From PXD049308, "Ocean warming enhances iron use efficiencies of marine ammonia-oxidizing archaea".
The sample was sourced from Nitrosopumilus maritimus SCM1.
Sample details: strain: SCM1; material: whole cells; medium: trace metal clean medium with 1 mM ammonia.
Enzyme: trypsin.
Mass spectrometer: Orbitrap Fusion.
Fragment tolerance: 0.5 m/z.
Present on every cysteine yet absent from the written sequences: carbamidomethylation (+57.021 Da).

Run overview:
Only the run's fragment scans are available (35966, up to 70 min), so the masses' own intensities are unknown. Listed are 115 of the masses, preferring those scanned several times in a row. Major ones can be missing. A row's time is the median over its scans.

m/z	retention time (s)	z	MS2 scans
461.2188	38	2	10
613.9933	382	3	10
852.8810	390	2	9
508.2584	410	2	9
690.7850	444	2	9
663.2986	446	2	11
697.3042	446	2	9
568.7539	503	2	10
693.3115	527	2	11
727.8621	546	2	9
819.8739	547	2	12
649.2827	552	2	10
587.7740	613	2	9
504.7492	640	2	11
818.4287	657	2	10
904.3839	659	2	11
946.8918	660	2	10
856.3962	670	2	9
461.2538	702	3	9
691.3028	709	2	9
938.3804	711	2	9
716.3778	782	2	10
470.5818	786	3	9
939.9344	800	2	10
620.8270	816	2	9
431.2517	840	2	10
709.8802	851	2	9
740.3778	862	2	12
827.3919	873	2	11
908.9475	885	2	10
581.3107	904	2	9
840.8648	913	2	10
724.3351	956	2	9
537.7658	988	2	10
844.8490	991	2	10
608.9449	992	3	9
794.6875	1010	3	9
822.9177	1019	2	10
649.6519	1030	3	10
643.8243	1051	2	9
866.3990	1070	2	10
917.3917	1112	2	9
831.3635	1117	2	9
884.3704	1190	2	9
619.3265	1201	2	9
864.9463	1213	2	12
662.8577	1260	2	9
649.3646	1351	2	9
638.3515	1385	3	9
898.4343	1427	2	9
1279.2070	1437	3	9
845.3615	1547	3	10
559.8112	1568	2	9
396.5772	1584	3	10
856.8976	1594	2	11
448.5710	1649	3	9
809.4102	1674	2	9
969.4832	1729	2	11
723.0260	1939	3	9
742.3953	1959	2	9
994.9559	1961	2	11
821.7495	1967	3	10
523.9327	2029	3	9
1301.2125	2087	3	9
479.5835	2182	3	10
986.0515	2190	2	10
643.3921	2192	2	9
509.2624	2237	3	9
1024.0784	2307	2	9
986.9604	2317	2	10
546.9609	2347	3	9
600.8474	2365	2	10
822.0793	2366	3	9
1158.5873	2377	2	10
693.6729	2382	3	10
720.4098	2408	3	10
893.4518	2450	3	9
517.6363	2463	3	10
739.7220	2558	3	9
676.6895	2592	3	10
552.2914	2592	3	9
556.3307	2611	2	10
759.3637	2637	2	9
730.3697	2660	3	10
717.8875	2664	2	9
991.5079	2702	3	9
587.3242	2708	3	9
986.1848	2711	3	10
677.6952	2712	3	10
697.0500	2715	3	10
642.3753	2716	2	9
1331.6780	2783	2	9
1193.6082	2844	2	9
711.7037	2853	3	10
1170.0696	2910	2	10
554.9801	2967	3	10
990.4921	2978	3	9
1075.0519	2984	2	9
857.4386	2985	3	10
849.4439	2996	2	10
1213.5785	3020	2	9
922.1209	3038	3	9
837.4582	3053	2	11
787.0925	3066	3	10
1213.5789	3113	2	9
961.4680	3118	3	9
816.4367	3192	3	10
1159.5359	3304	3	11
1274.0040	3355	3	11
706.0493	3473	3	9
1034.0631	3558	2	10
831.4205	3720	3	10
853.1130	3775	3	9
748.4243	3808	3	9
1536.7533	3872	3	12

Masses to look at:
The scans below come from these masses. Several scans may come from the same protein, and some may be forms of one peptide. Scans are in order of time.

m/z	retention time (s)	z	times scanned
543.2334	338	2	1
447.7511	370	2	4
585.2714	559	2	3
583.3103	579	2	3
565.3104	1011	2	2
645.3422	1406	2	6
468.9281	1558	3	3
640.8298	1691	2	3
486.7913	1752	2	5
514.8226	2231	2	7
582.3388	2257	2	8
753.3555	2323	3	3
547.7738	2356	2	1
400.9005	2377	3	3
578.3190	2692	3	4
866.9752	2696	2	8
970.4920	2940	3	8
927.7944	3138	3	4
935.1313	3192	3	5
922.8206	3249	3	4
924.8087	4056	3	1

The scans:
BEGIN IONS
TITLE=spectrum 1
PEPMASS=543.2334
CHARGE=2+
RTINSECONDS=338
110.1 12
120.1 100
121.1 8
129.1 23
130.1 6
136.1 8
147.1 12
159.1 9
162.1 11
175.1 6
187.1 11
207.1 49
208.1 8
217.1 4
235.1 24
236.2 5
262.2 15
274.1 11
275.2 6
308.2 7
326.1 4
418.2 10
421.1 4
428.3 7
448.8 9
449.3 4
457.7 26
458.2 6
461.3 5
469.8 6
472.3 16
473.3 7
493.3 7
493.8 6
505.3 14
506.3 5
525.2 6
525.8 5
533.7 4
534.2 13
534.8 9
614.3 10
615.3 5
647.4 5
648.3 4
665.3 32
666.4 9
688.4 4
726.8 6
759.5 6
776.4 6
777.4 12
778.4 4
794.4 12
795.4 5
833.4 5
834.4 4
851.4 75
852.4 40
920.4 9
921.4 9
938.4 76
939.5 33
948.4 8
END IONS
Fragment matches:
938.4: y9
851.4: y8
207.1: a2
852.4: y8 iso1
939.5: y9 iso1
665.3: y6
235.1: b2
129.1: y1-H2O
262.2: y2
505.3: y5
534.2: precursor-H2O 2+
794.4: y7
777.4: y7-NH3
147.1: y1
274.1: b3-H2O
418.2: y4
921.4: y9-NH3 or b9-H2O
666.4: y6 iso1
920.4: y9-H2O
776.4: y7-H2O
469.8: y9 2+
506.3: y5 iso1
647.4: y6-H2O
795.4: y7 iso1
833.4: y8-H2O
217.1: b2-H2O
778.4: y7-NH3 iso1
421.1: b4
Ranked matches: {"FSGECSGVDK": 0.99}
Protein: Uncharacterized protein (Nmar_1694, A9A2R3)

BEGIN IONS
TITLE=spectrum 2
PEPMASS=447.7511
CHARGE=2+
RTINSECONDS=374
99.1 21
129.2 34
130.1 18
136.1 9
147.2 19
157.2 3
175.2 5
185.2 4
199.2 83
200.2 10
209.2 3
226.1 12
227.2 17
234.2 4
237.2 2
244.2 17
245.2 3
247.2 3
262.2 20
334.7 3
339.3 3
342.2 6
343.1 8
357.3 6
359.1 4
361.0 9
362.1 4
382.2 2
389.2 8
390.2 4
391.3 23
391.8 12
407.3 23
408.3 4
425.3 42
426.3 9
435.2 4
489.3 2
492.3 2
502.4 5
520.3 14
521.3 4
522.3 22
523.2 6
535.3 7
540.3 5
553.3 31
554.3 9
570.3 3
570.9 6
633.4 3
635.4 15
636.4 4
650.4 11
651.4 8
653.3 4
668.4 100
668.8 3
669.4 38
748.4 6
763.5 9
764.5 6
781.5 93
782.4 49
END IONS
Fragment matches:
668.4: y5
781.5: y6
199.2: a2
782.4: y6 iso1
425.3: y3
129.2: y1-H2O
553.3: y4
391.3: y6 2+
407.3: y3-H2O
262.2: y2
147.2: y1
244.2: y2-H2O
227.2: b2
650.4: y5-H2O
763.5: y6-H2O
554.3: y4 iso1
136.1: Imm-Y
426.3: y3 iso1
535.3: y4-H2O
748.4: b6
342.2: b3
633.4: b5
209.2: b2-H2O
334.7: y5 2+
Ranked matches: {"ILDKYDK": 0.99}
Protein: Phosphonate ABC transporter, periplasmic phosphonate-binding protein (Nmar_0875, A9A1D6)

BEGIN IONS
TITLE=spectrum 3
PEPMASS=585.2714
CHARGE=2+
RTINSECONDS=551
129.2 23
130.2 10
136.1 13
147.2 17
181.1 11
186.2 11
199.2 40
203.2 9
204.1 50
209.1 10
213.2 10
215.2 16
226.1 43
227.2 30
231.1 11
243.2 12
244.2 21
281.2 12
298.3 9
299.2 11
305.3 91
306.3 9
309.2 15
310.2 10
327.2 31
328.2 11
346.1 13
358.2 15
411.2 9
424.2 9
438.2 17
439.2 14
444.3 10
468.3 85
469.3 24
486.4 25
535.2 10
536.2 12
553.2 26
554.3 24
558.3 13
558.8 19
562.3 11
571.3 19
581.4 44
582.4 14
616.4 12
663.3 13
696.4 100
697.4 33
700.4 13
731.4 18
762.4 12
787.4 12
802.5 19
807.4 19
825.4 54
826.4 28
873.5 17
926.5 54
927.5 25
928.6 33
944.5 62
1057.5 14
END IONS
Fragment matches:
696.4: y6
305.3: y3
468.3: y4
825.4: y7
926.5: y8
204.1: y2
581.4: y5
226.1: b2-H2O
697.4: y6 iso1
327.2: b3-H2O
826.4: y7 iso1
927.5: y8 iso1
469.3: y4 iso1
129.2: y1-H2O
244.2: b2
571.3: b5-H2O
807.4: y7-H2O
147.2: y1
582.4: y5 iso1
136.1: Imm-Y
186.2: y2-H2O
Ranked matches: {"ENTEDLYTGK": 0.99}
Protein: Isopropylmalate/isohomocitrate dehydrogenase (Nmar_1069, A9A4I7)

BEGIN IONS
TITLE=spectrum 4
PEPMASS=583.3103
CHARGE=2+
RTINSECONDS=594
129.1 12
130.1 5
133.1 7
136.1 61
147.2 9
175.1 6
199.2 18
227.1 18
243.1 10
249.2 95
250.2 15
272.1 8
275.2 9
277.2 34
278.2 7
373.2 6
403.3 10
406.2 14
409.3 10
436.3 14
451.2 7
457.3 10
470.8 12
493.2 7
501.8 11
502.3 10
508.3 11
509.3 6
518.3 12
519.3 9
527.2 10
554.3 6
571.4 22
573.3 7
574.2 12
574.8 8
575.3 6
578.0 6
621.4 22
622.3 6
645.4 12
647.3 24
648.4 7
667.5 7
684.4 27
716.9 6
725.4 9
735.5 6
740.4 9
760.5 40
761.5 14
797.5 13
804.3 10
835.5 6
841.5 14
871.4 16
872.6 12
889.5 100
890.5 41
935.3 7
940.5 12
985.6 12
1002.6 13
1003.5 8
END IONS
Fragment matches:
889.5: y7
249.2: a2
890.5: y7 iso1
760.5: y6
277.2: b2
647.3: y5
871.4: y7-H2O
406.2: b3
761.5: y6 iso1
1002.6: y8
574.2: precursor-H2O 2+
518.3: y4
985.6: y8-NH3
129.1: y1-H2O
872.6: y7-H2O iso1
403.3: y3
147.2: y1
275.2: y2
1003.5: y8 iso1
Ranked matches: {"YLELEDQKK": 0.99}
Protein: Phosphonate ABC transporter, periplasmic phosphonate-binding protein (Nmar_0875, A9A1D6)

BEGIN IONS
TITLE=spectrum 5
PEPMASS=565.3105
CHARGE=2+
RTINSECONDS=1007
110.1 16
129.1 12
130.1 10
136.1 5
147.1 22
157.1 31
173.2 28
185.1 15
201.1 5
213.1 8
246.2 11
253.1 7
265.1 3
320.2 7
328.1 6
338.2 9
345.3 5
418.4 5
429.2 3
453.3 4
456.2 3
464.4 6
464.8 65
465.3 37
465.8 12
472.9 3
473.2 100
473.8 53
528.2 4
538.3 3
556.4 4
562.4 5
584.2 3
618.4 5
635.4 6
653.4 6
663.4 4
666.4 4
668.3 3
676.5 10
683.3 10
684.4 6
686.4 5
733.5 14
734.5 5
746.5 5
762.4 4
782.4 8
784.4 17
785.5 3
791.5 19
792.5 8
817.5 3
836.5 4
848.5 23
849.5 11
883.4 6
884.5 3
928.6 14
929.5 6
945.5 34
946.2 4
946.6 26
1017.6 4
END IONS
Fragment matches:
473.2: y9 2+
945.5: y9
157.1: a2
848.5: y8
147.1: y1
185.1: b2
928.6: y9-NH3
733.5: y7
129.1: y1-H2O
849.5: y8 iso1
929.5: y9-NH3 iso1
618.4: y6
418.4: y4
734.5: y7 iso1
556.4: precursor-H2O 2+
Ranked matches: {"ALPDDTVSAIK": 0.95}
Protein: Isopropylmalate/isohomocitrate dehydrogenase (Nmar_1069, A9A4I7)

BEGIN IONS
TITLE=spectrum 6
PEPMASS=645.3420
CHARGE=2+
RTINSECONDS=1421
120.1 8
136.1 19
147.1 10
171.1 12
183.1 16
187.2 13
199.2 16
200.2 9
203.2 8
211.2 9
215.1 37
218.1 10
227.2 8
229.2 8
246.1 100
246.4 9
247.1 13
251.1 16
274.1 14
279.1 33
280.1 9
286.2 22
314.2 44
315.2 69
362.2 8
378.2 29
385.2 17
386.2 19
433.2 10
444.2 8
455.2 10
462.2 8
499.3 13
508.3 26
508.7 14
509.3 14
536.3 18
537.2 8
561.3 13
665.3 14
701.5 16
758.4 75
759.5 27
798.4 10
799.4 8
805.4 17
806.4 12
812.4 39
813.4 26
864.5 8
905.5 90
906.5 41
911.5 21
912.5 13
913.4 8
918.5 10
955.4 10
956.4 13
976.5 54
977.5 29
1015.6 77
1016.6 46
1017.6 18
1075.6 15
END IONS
Fragment matches:
905.5: y9
758.4: y8
315.2: y3
976.5: y10
314.2: b3
906.5: y9 iso1
215.1: b2
977.5: y10 iso1
759.5: y8 iso1
286.2: a3
386.2: y4
385.2: b4
701.5: y7
1075.6: y11
499.3: y5
187.2: a2
561.3: a6
147.1: y1
218.1: y2
120.1: Imm-F
444.2: y9-H2O 2+
Ranked matches: {"VDVAFGSDIAPAK": 0.99}
Protein: Phosphonate ABC transporter, periplasmic phosphonate-binding protein (Nmar_0875, A9A1D6)

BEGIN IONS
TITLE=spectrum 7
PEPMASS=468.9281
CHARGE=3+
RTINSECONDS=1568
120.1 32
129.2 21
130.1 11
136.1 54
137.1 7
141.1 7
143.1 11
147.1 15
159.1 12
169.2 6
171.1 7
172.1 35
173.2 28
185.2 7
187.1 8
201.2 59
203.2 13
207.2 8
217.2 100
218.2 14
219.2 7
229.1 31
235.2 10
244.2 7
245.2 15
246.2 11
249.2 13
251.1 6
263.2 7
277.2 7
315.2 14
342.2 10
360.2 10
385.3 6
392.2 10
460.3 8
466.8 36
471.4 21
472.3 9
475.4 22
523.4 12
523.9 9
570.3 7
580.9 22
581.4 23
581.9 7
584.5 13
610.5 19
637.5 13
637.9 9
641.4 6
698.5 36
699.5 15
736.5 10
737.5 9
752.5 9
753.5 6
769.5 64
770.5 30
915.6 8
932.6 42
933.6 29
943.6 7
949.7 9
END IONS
Fragment matches:
217.2: a2
769.5: y7
201.2: y2-NH3
136.1: Imm-Y
932.6: y8
466.8: y8 2+
698.5: y6
770.5: y7 iso1
933.6: y8 iso1
580.9: y10 2+
129.2: y1-H2O
471.4: y4
699.5: y6 iso1
245.2: b2
147.1: y1
218.2: y2
315.2: y3
637.5: y11 2+
584.5: y5
523.4: y9 2+
342.2: b3-H2O
360.2: b3
752.5: y7-NH3
472.3: y4 iso1
915.6: y8-NH3
385.3: y7 2+
Ranked matches: {"MLDLYANIRPAK": 0.99}
Protein: Isopropylmalate/isohomocitrate dehydrogenase (Nmar_1069, A9A4I7)

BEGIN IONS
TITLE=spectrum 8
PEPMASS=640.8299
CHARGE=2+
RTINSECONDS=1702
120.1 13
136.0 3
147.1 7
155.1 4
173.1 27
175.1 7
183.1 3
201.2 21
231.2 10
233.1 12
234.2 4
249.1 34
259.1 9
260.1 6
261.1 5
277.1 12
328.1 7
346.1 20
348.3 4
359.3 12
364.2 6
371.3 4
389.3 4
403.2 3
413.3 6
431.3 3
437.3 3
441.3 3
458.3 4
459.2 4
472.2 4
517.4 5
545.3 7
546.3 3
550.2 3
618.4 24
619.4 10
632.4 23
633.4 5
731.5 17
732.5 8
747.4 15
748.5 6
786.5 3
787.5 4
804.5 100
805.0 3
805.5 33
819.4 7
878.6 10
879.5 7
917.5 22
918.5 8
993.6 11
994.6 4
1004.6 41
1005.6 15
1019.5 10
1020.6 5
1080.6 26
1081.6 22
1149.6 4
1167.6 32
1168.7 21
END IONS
Fragment matches:
804.5: y8
1004.6: y10
249.1: a2
632.4: y6
917.5: y9
346.1: b3-H2O
747.4: y7
1005.6: y10 iso1
120.1: Imm-F
359.3: y3
277.1: b2
993.6: b10
259.1: b2-H2O
918.5: y9 iso1
545.3: y5
175.1: y1
748.5: y7 iso1
364.2: b3
633.4: y6 iso1
458.3: y4
994.6: b10 iso1
787.5: y8-NH3
786.5: y8-H2O
546.3: y5 iso1
441.3: y4-NH3
Ranked matches: {"EFSLGDSSVALR": 0.99}
Protein: Isopropylmalate/isohomocitrate dehydrogenase (Nmar_1069, A9A4I7)

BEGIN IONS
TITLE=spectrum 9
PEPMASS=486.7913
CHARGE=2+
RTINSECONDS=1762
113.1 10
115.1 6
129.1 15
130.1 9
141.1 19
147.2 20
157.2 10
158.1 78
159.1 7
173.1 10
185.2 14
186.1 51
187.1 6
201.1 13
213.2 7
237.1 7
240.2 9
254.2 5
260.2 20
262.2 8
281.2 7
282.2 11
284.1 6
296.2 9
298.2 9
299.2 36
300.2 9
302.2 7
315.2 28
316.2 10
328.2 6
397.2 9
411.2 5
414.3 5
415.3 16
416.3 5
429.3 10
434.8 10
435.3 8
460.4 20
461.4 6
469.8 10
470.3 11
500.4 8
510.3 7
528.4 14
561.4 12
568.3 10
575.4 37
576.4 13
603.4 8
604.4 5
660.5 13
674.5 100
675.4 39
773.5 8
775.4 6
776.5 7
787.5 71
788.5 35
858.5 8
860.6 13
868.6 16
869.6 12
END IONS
Fragment matches:
674.5: y6
158.1: a2
787.5: y7
186.1: b2
675.4: y6 iso1
575.4: y5
299.2: b3
788.5: y7 iso1
147.2: y1
460.4: y4
260.2: y2
129.1: y1-H2O
576.4: y5 iso1
282.2: b3-NH3
858.5: y8
281.2: b3-H2O
461.4: y4 iso1
Ranked matches: {"NALVDSLIK": 0.99}
Protein: Phosphonate ABC transporter, periplasmic phosphonate-binding protein (Nmar_0875, A9A1D6)

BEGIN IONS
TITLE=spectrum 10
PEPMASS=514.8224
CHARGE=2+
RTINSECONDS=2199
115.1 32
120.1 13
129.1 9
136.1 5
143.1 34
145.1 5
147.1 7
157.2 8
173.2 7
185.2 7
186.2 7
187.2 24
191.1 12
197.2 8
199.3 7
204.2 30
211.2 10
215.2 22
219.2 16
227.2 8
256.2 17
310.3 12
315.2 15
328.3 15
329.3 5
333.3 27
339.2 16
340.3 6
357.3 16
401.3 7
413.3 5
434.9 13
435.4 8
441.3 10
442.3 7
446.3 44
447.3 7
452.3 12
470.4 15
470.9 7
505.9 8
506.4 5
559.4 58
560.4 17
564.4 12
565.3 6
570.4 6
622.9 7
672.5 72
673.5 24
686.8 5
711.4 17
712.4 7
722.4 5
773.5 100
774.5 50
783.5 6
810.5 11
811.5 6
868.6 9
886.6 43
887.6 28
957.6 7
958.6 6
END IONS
Fragment matches:
773.5: y7
672.5: y6
559.4: y5
774.5: y7 iso1
446.3: y4
886.6: y8
143.1: b2
115.1: a2
204.2: y2
887.6: y8 iso1
333.3: y3
187.2: y2-NH3
673.5: y6 iso1
256.2: b3
560.4: y5 iso1
357.3: b4
339.2: b4-H2O
315.2: y3-H2O
470.4: b5
434.9: y8-H2O 2+
452.3: b5-H2O
129.1: y1-H2O
868.6: y8-H2O
505.9: precursor-H2O 2+
447.3: y4 iso1
957.6: y9
147.1: y1
Ranked matches: {"AALTLLLEGK": 0.99}
Protein: Phosphonate ABC transporter, periplasmic phosphonate-binding protein (Nmar_0875, A9A1D6)

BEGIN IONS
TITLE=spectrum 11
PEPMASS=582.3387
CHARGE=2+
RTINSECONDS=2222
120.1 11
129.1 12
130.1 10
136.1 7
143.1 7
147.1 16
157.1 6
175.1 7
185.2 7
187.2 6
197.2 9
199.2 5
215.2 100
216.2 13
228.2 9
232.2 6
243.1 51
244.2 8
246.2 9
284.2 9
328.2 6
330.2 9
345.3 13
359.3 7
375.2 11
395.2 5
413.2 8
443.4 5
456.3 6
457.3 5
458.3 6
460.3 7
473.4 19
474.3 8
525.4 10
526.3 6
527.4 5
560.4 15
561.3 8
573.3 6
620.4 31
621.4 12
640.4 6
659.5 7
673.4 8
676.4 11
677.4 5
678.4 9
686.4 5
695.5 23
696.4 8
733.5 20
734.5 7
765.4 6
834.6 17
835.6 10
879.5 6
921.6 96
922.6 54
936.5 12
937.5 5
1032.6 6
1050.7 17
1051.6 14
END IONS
Fragment matches:
215.2: a2
921.6: y8
922.6: y8 iso1
243.1: b2
620.4: y5
733.5: y6
473.4: y4
1050.7: y9
834.6: y7
147.1: y1
1051.6: y9 iso1
129.1: y1-H2O
621.4: y5 iso1
120.1: Imm-F
835.6: y7 iso1
246.2: y2
330.2: b3
228.2: y2-H2O
413.2: b4-H2O
673.4: b6-H2O
359.3: y3
734.5: y6 iso1
1032.6: y9-H2O
456.3: y4-NH3
Ranked matches: {"LESTIFNLVK": 0.99}
Protein: Isopropylmalate/isohomocitrate dehydrogenase (Nmar_1069, A9A4I7)

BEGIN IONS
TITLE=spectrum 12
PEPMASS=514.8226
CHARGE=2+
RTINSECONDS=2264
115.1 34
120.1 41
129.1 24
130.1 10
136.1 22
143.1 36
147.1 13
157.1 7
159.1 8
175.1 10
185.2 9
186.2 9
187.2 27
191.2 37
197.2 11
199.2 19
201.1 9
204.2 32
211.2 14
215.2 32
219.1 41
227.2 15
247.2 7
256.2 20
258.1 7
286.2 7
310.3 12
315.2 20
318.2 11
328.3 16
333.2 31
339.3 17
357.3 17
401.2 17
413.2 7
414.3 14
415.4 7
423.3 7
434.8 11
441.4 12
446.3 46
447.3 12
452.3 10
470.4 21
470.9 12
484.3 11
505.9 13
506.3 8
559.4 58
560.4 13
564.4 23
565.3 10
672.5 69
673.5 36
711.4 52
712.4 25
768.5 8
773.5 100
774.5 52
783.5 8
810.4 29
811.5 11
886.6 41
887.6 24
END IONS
Same precursor as scan 10. Shared peaks include scan 10's y1, y2, y3, y4, y5, y6, y7 and y8.
Fragment matches:
773.5: y7
672.5: y6
559.4: y5
774.5: y7 iso1
446.3: y4
886.6: y8
143.1: b2
673.5: y6 iso1
115.1: a2
204.2: y2
333.2: y3
187.2: y2-NH3
129.1: y1-H2O
887.6: y8 iso1
470.4: b5
256.2: b3
357.3: b4
339.3: b4-H2O
560.4: y5 iso1
505.9: precursor-H2O 2+
147.1: y1
447.3: y4 iso1
452.3: b5-H2O
Ranked matches: {"AALTLLLEGK": 0.99}
Protein: Phosphonate ABC transporter, periplasmic phosphonate-binding protein (Nmar_0875, A9A1D6)

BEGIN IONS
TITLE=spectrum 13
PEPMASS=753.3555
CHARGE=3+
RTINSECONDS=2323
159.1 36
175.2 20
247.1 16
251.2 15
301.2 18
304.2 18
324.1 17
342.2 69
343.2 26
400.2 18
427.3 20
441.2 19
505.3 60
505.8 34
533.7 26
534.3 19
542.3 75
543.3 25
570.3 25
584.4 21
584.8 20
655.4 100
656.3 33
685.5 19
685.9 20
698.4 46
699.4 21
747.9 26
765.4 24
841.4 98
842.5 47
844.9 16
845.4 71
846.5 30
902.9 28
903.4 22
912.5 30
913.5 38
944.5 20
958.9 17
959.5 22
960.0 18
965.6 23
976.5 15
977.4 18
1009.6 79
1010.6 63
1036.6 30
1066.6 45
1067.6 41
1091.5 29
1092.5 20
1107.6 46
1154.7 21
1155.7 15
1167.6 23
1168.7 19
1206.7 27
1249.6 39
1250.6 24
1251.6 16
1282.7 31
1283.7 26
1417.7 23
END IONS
Fragment matches:
655.4: y5
841.4: y6
1009.6: y8
542.3: y4
845.4: b8
342.2: b3
1010.6: y8 iso1
505.3: y8 2+
842.5: y6 iso1
698.4: b7
1066.6: y9
1249.6: b12
159.1: Imm-W
656.3: y5 iso1
1282.7: y11
846.5: b8 iso1
912.5: y7
1091.5: b10
1283.7: y11 iso1
533.7: y9 2+
570.3: b5
543.3: y4 iso1
1250.6: b12 iso1
1167.6: y10
1417.7: b14
699.4: b7 iso1
584.4: y10 2+
1092.5: b10 iso1
427.3: a4
175.2: y1
441.2: y3
685.5: y18 3+
1168.7: y10 iso1
304.2: y2
324.1: b3-H2O
958.9: y17 2+
844.9: y15 2+
976.5: b9
Ranked matches: {"FGHIDGAFMDTGPAWITHER": 0.99}
Protein: Phosphonate ABC transporter, periplasmic phosphonate-binding protein (Nmar_0875, A9A1D6)

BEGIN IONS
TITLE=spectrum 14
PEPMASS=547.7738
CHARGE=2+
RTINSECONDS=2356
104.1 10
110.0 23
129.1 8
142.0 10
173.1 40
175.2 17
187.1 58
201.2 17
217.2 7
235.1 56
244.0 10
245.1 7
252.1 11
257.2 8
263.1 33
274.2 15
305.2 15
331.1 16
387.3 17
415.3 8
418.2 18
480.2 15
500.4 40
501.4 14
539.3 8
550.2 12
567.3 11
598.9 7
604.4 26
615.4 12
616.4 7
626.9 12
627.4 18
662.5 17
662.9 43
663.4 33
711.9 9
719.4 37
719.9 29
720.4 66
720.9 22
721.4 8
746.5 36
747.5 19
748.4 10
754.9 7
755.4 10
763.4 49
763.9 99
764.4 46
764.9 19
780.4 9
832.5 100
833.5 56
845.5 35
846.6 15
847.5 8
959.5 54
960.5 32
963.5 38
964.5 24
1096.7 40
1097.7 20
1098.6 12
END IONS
Fragment matches:
832.5: y7
235.1: a2
833.5: y7 iso1
963.5: y8
719.4: y6
263.1: b2
604.4: y5
964.5: y8 iso1
418.2: y4
305.2: y3
129.1: y1-H2O
Ranked matches: {"MMLDWLGTK": 0.99}
Protein: Isopropylmalate/isohomocitrate dehydrogenase (Nmar_1069, A9A4I7)

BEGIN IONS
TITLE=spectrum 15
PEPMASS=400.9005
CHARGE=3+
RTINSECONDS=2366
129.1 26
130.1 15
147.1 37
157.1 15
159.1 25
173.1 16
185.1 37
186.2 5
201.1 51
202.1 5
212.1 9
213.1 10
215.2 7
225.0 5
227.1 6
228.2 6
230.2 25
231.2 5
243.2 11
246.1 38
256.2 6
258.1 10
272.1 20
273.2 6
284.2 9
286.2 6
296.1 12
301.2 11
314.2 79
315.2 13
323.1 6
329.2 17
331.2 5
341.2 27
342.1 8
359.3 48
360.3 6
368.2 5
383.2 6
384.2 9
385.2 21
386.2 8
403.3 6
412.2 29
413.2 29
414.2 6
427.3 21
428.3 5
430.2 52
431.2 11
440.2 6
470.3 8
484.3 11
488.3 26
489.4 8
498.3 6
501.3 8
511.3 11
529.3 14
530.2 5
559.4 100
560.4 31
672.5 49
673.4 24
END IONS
Fragment matches:
559.4: y5
430.2: b5
672.5: y6
359.3: y3
246.1: y2
147.1: y1
560.4: y5 iso1
412.2: b5-H2O
341.2: b4-H2O
488.3: y4
129.1: y1-H2O
230.2: b3
159.1: b2
673.4: y6 iso1
529.3: b6
431.2: b5 iso1
511.3: b6-H2O
470.3: y4-H2O
489.4: y4 iso1
256.2: b6-H2O 2+
360.3: y3 iso1
331.2: a4
530.2: b6 iso1
Ranked matches: {"TGAEAVLAELVK": 0.99}
Protein: Phosphonate ABC transporter, periplasmic phosphonate-binding protein (Nmar_0875, A9A1D6)

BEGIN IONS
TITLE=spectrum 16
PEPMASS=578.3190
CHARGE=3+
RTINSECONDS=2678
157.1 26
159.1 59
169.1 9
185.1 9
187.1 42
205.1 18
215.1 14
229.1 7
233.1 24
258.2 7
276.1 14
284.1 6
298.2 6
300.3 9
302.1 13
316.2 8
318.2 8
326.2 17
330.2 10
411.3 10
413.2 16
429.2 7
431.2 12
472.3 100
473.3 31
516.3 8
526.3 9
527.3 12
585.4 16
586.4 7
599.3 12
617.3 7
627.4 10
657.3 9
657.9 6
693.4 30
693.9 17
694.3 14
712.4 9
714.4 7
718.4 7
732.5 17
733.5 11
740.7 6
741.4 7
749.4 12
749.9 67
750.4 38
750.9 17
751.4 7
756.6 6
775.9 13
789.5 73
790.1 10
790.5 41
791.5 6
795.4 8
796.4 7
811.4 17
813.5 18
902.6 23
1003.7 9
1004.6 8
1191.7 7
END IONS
Fragment matches:
472.3: y4
789.5: y7
159.1: a2
187.1: b2
473.3: y4 iso1
902.6: y8
732.5: y6
585.4: y5
276.1: y2
302.1: b3
599.3: b6-H2O
169.1: b2-H2O
1003.7: y9
712.4: b7-H2O
516.3: b5
617.3: b6
586.4: y5 iso1
258.2: y2-H2O
714.4: y6-H2O
657.9: y12-H2O 2+
284.1: b3-H2O
Ranked matches: {"SVDVDTLTIGFIPVEK": 0.99}
Protein: Phosphonate ABC transporter, periplasmic phosphonate-binding protein (Nmar_0875, A9A1D6)

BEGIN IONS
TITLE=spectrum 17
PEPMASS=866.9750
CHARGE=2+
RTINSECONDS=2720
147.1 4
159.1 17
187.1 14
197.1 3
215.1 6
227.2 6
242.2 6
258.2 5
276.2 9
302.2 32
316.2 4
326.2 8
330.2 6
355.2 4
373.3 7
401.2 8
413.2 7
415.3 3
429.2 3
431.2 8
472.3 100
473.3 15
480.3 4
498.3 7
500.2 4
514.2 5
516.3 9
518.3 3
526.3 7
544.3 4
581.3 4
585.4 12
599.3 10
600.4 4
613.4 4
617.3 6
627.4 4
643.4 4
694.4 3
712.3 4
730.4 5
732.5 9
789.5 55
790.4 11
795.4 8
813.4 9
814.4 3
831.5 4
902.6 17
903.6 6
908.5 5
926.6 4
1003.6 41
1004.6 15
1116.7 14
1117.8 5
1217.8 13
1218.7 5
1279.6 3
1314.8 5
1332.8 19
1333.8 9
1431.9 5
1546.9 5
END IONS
The same neutral mass as scan 16, in a different charge state. Recurring here: that scan's b6, y2, y4, y5, y6, y7, y8 and y9.
Fragment matches:
472.3: y4
789.5: y7
1003.6: y9
302.2: b3
1332.8: y12
902.6: y8
159.1: a2
1004.6: y9 iso1
473.3: y4 iso1
187.1: b2
1116.7: y10
1217.8: y11
585.4: y5
790.4: y7 iso1
599.3: b6-H2O
732.5: y6
276.2: y2
1333.8: y12 iso1
516.3: b5
813.4: b8-H2O
401.2: b4
373.3: a4
498.3: b5-H2O
903.6: y8 iso1
617.3: b6
1117.8: y10 iso1
1218.7: y11 iso1
258.2: y2-H2O
1431.9: y13
1546.9: y14
1314.8: y12-H2O
730.4: b7
712.3: b7-H2O
600.4: b6-H2O iso1
831.5: b8
147.1: y1
926.6: b9-H2O
814.4: b8-H2O iso1
Ranked matches: {"SVDVDTLTIGFIPVEK": 0.99}
Protein: Phosphonate ABC transporter, periplasmic phosphonate-binding protein (Nmar_0875, A9A1D6)

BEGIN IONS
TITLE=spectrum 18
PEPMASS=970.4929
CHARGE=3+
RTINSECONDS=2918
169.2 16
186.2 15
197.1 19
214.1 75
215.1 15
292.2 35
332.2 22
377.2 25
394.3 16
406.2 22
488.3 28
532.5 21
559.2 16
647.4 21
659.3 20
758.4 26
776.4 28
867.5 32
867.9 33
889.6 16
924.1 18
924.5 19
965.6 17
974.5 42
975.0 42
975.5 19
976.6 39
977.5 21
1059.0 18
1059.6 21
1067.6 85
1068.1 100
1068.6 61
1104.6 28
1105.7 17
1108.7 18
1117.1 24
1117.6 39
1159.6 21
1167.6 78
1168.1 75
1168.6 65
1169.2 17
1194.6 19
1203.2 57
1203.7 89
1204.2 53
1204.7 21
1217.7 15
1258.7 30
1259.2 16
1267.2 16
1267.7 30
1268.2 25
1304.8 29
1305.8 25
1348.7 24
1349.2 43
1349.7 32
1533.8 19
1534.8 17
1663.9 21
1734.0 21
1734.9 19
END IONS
Fragment matches:
1067.6: y19 2+ or b19 2+
1167.6: y21 2+
214.1: b2
1203.2: y22 2+
974.5: y18 2+
976.6: y9
867.5: y16 2+
1304.8: y12
776.4: y7 or b7
488.3: b4-NH3
1104.6: y10
1305.8: y12 iso1
377.2: b3
1348.7: y24 2+ or a12
1117.1: y20 2+
332.2: y3
532.5: y5
977.5: y9 iso1
1734.0: y16
1159.6: b10-NH3
647.4: y6
659.3: b6-H2O
1734.9: y16 iso1
197.1: b2-NH3
1533.8: y14
924.1: y17 2+
1105.7: y10 iso1
1534.8: y14 iso1
965.6: y18-H2O 2+
559.2: b5-NH3
1267.2: y23 2+
889.6: y8
186.2: a2
1217.7: y11
Ranked matches: {"VNYQATVWTLAENDSLQSIEDTVGKK": 0.99}
Protein: Phosphonate ABC transporter, periplasmic phosphonate-binding protein (Nmar_0875, A9A1D6)

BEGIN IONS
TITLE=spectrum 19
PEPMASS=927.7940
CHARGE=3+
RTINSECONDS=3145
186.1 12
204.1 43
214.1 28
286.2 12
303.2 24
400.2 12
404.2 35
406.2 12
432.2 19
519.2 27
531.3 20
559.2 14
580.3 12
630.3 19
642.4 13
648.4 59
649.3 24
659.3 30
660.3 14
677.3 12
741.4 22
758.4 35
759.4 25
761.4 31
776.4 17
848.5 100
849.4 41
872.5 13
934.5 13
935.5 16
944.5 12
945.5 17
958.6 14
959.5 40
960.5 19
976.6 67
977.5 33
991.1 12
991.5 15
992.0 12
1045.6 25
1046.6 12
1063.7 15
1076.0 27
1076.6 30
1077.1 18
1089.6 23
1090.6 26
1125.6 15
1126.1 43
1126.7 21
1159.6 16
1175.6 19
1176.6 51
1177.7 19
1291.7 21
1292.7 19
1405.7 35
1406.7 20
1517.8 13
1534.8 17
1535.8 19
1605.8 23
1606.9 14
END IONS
Compared with scan 18, this peptide measures about 128.10 Da lighter. Recurring here: scan 18's b2. Moved by the same mass: scan 18's y3 to 204.1 (y2 here), y5 to 404.2 (y4 here), y6 to 519.2 (y5 here), y8 to 761.4 (y7 here), y9 to 848.5 (y8 here).
Fragment matches:
848.5: y8
976.6: y9
648.4: y6
1176.6: y11 or b10
204.1: y2
849.4: y8 iso1
959.5: y9-NH3
404.2: y4
1405.7: y13
758.4: b7-H2O
977.5: y9 iso1
761.4: y7
659.3: b6-H2O
214.1: b2
519.2: y5
1045.6: b9-H2O
303.2: y3
1605.8: y15 or b14
1089.6: y10
1291.7: y12
1406.7: y13 iso1
630.3: y6-H2O
1535.8: y14 iso1
1292.7: y12 iso1
960.5: y9-NH3 iso1
776.4: b7
945.5: b8-NH3
1534.8: y14
1159.6: b10-NH3 or y11-NH3
1063.7: b9
559.2: b5-NH3
958.6: b17-H2O 2+ or y9-H2O
934.5: a8
944.5: b8-H2O
186.1: a2 or y2-H2O
1046.6: b9-H2O iso1
286.2: y3-NH3
677.3: b6
Ranked matches: {"VNYQATVWTLAENDSLQSIEDTVGK": 0.99}
Protein: Phosphonate ABC transporter, periplasmic phosphonate-binding protein (Nmar_0875, A9A1D6)

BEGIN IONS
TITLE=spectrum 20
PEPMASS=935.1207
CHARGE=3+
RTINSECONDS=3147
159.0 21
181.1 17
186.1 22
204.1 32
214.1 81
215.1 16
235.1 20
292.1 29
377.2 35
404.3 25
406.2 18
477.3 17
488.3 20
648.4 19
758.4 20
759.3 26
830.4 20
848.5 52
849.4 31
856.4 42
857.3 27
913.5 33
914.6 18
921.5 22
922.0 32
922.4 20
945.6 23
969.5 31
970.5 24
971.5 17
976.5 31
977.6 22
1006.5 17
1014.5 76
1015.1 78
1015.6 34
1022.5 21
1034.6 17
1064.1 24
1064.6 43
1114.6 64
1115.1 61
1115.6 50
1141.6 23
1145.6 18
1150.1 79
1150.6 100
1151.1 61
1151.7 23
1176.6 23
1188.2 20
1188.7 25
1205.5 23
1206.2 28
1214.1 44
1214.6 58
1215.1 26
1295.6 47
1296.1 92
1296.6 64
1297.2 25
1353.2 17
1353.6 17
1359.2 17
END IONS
Compared with scan 19, this peptide measures about 21.98 Da heavier. The peaks in common include that scan's b2, y2, y4, y6, y8 and y9.
Fragment matches:
214.1: b2
1150.1: y21 2+
1014.5: y18 2+
1114.6: y20 2+
1214.6: y22 2+
848.5: y8
1295.6: y23 2+
377.2: b3
204.1: y2
849.4: y8 iso1
969.5: b17-H2O 2+
976.5: y9
759.3: b7-NH3
404.3: y4
1064.1: y19 2+
1176.6: y11 or b10
921.5: y17 2+
186.1: a2 or y2-H2O
977.6: y9 iso1
159.0: Imm-W
488.3: b4-NH3
758.4: b7-H2O
830.4: y8-H2O
648.4: y6
477.3: a4
Ranked matches: {"VNYQATVWTLAENDSLQSIEDTVGK + a sodium ion in place of a proton (+21.982 Da) (site open)": 0.90}
Protein: Phosphonate ABC transporter, periplasmic phosphonate-binding protein (Nmar_0875, A9A1D6)

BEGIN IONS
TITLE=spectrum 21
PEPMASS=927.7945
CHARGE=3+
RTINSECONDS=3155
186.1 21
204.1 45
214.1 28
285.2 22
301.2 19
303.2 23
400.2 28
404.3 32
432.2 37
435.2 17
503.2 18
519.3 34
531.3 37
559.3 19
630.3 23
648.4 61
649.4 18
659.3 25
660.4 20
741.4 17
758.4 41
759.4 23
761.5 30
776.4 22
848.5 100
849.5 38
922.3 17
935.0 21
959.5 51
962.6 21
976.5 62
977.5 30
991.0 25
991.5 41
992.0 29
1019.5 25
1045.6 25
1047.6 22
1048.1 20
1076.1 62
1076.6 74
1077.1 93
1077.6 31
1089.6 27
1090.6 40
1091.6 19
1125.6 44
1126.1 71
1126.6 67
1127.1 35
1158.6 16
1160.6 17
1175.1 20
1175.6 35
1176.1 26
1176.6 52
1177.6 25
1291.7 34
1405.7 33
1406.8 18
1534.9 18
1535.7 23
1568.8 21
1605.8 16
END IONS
Same precursor as scan 19 and at about the same time. The peaks in common include that scan's y6, y7, y8, y9, y10, y12, y13 and y14.
Fragment matches:
848.5: y8
976.5: y9
648.4: y6
1176.6: y11 or b10
959.5: y9-NH3
204.1: y2
758.4: b7-H2O
849.5: y8 iso1
1291.7: y12
519.3: y5
1405.7: y13
404.3: y4
977.5: y9 iso1
761.5: y7
214.1: b2
1089.6: y10
1045.6: b9-H2O
659.3: b6-H2O
303.2: y3
630.3: y6-H2O
285.2: y3-H2O
776.4: b7
962.6: b8
186.1: a2 or y2-H2O
559.3: b5-NH3
1406.8: y13 iso1
1534.9: y14
1158.6: b10-H2O or y11-H2O
1605.8: y15 or b14
Ranked matches: {"VNYQATVWTLAENDSLQSIEDTVGK": 0.99}
Protein: Phosphonate ABC transporter, periplasmic phosphonate-binding protein (Nmar_0875, A9A1D6)

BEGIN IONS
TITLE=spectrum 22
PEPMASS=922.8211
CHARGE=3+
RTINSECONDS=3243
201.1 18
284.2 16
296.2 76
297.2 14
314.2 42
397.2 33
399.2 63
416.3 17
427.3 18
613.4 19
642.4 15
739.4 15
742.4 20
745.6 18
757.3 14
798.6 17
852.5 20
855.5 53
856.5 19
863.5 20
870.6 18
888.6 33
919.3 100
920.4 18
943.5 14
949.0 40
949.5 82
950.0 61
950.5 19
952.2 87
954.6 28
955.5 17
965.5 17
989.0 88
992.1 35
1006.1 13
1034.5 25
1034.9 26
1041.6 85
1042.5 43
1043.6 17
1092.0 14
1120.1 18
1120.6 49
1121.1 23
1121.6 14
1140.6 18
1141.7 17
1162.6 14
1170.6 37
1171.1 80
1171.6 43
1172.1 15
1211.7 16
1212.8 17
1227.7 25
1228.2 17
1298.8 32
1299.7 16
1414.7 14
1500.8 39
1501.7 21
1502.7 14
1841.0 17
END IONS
Fragment matches:
1041.6: y9
296.2: b3-H2O
399.2: y3
855.5: y7
1042.5: y9 iso1
314.2: b3
949.0: y18 2+
1500.8: y14
1170.6: y23 2+
1298.8: y12
954.6: y8
1501.7: y14 iso1
742.4: y6
852.5: b9-H2O
613.4: y5
856.5: y7 iso1
427.3: b4
1140.6: y10
201.1: b2
1120.1: y22 2+
870.6: b9
955.5: y8 iso1
798.6: y15-H2O 2+
1299.7: y12 iso1
1211.7: y11
739.4: b8-H2O
1092.0: y21 2+
757.3: b8
Ranked matches: {"ISLITGDGIGPELSDSAVSVLETIHDK": 0.99}
Protein: Isopropylmalate/isohomocitrate dehydrogenase (Nmar_1069, A9A4I7)

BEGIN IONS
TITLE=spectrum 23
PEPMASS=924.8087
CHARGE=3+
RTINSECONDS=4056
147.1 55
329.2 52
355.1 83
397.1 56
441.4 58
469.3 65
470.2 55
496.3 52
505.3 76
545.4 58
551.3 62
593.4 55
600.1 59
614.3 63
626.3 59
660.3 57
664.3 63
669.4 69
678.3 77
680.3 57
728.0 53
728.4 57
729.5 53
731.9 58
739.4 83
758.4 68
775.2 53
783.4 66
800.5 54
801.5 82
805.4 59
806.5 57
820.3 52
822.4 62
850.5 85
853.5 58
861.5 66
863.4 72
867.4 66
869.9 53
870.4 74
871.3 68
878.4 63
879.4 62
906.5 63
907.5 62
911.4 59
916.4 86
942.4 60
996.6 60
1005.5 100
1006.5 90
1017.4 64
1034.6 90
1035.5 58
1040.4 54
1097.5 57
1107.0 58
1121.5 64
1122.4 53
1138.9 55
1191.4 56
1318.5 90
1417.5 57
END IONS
Fragment matches:
1034.6: b10
1318.5: y12
916.4: b17 2+
801.5: b15 2+
678.3: b13 2+
783.4: y7
867.4: b16 2+
996.6: y19 2+
1035.5: b10 iso1
728.4: b14 2+
1417.5: y13
147.1: y1
1040.4: y10
869.9: y16 2+
Ranked matches: {"LRPVTTIGPVPSHVFMVSADMSDSTK": 0.90}
Protein: Phosphonate ABC transporter, periplasmic phosphonate-binding protein (Nmar_0875, A9A1D6)

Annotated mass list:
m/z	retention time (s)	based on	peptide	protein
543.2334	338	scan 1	FSGECSGVDK	Uncharacterized protein (A9A2R3)
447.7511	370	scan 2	ILDKYDK	Phosphonate ABC transporter, periplasmic phosphonate-binding protein (A9A1D6)
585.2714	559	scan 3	ENTEDLYTGK	Isopropylmalate/isohomocitrate dehydrogenase (A9A4I7)
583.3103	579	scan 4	YLELEDQKK	Phosphonate ABC transporter, periplasmic phosphonate-binding protein (A9A1D6)
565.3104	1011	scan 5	ALPDDTVSAIK	Isopropylmalate/isohomocitrate dehydrogenase (A9A4I7)
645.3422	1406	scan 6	VDVAFGSDIAPAK	Phosphonate ABC transporter, periplasmic phosphonate-binding protein (A9A1D6)
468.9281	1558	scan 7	MLDLYANIRPAK	Isopropylmalate/isohomocitrate dehydrogenase (A9A4I7)
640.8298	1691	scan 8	EFSLGDSSVALR	Isopropylmalate/isohomocitrate dehydrogenase (A9A4I7)
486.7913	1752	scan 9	NALVDSLIK	Phosphonate ABC transporter, periplasmic phosphonate-binding protein (A9A1D6)
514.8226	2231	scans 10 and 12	AALTLLLEGK	Phosphonate ABC transporter, periplasmic phosphonate-binding protein (A9A1D6)
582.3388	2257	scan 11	LESTIFNLVK	Isopropylmalate/isohomocitrate dehydrogenase (A9A4I7)
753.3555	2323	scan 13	FGHIDGAFMDTGPAWITHER	Phosphonate ABC transporter, periplasmic phosphonate-binding protein (A9A1D6)
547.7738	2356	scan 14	MMLDWLGTK	Isopropylmalate/isohomocitrate dehydrogenase (A9A4I7)
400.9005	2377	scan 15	TGAEAVLAELVK	Phosphonate ABC transporter, periplasmic phosphonate-binding protein (A9A1D6)
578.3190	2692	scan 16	SVDVDTLTIGFIPVEK	Phosphonate ABC transporter, periplasmic phosphonate-binding protein (A9A1D6)
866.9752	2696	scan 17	SVDVDTLTIGFIPVEK	Phosphonate ABC transporter, periplasmic phosphonate-binding protein (A9A1D6)
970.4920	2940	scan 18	VNYQATVWTLAENDSLQSIEDTVGKK	Phosphonate ABC transporter, periplasmic phosphonate-binding protein (A9A1D6)
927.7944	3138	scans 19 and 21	VNYQATVWTLAENDSLQSIEDTVGK	Phosphonate ABC transporter, periplasmic phosphonate-binding protein (A9A1D6)
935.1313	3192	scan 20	VNYQATVWTLAENDSLQSIEDTVGK, carrying a sodium ion in place of a proton (+21.982 Da) at an undetermined site	Phosphonate ABC transporter, periplasmic phosphonate-binding protein (A9A1D6)
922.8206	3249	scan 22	ISLITGDGIGPELSDSAVSVLETIHDK	Isopropylmalate/isohomocitrate dehydrogenase (A9A4I7)
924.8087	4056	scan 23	LRPVTTIGPVPSHVFMVSADMSDSTK	Phosphonate ABC transporter, periplasmic phosphonate-binding protein (A9A1D6)

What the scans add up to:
- Scans 2, 4, 6, 9, 10, 12, 13, 15, 16, 17, 18, 19, 20, 21 and 23: 11 peptides of Phosphonate ABC transporter, periplasmic phosphonate-binding protein (Nmar_0875, A9A1D6). These scans cover residues 75-90, 130-161, 164-189, 243-309 and 354-360 of its 362 residues.
- Scans 3, 5, 7, 8, 11, 14 and 22: 7 peptides of Isopropylmalate/isohomocitrate dehydrogenase (Nmar_1069, A9A4I7). These scans cover residues 4-30, 53-63, 87-98, 117-138, 282-290 and 303-312 of its 337 residues.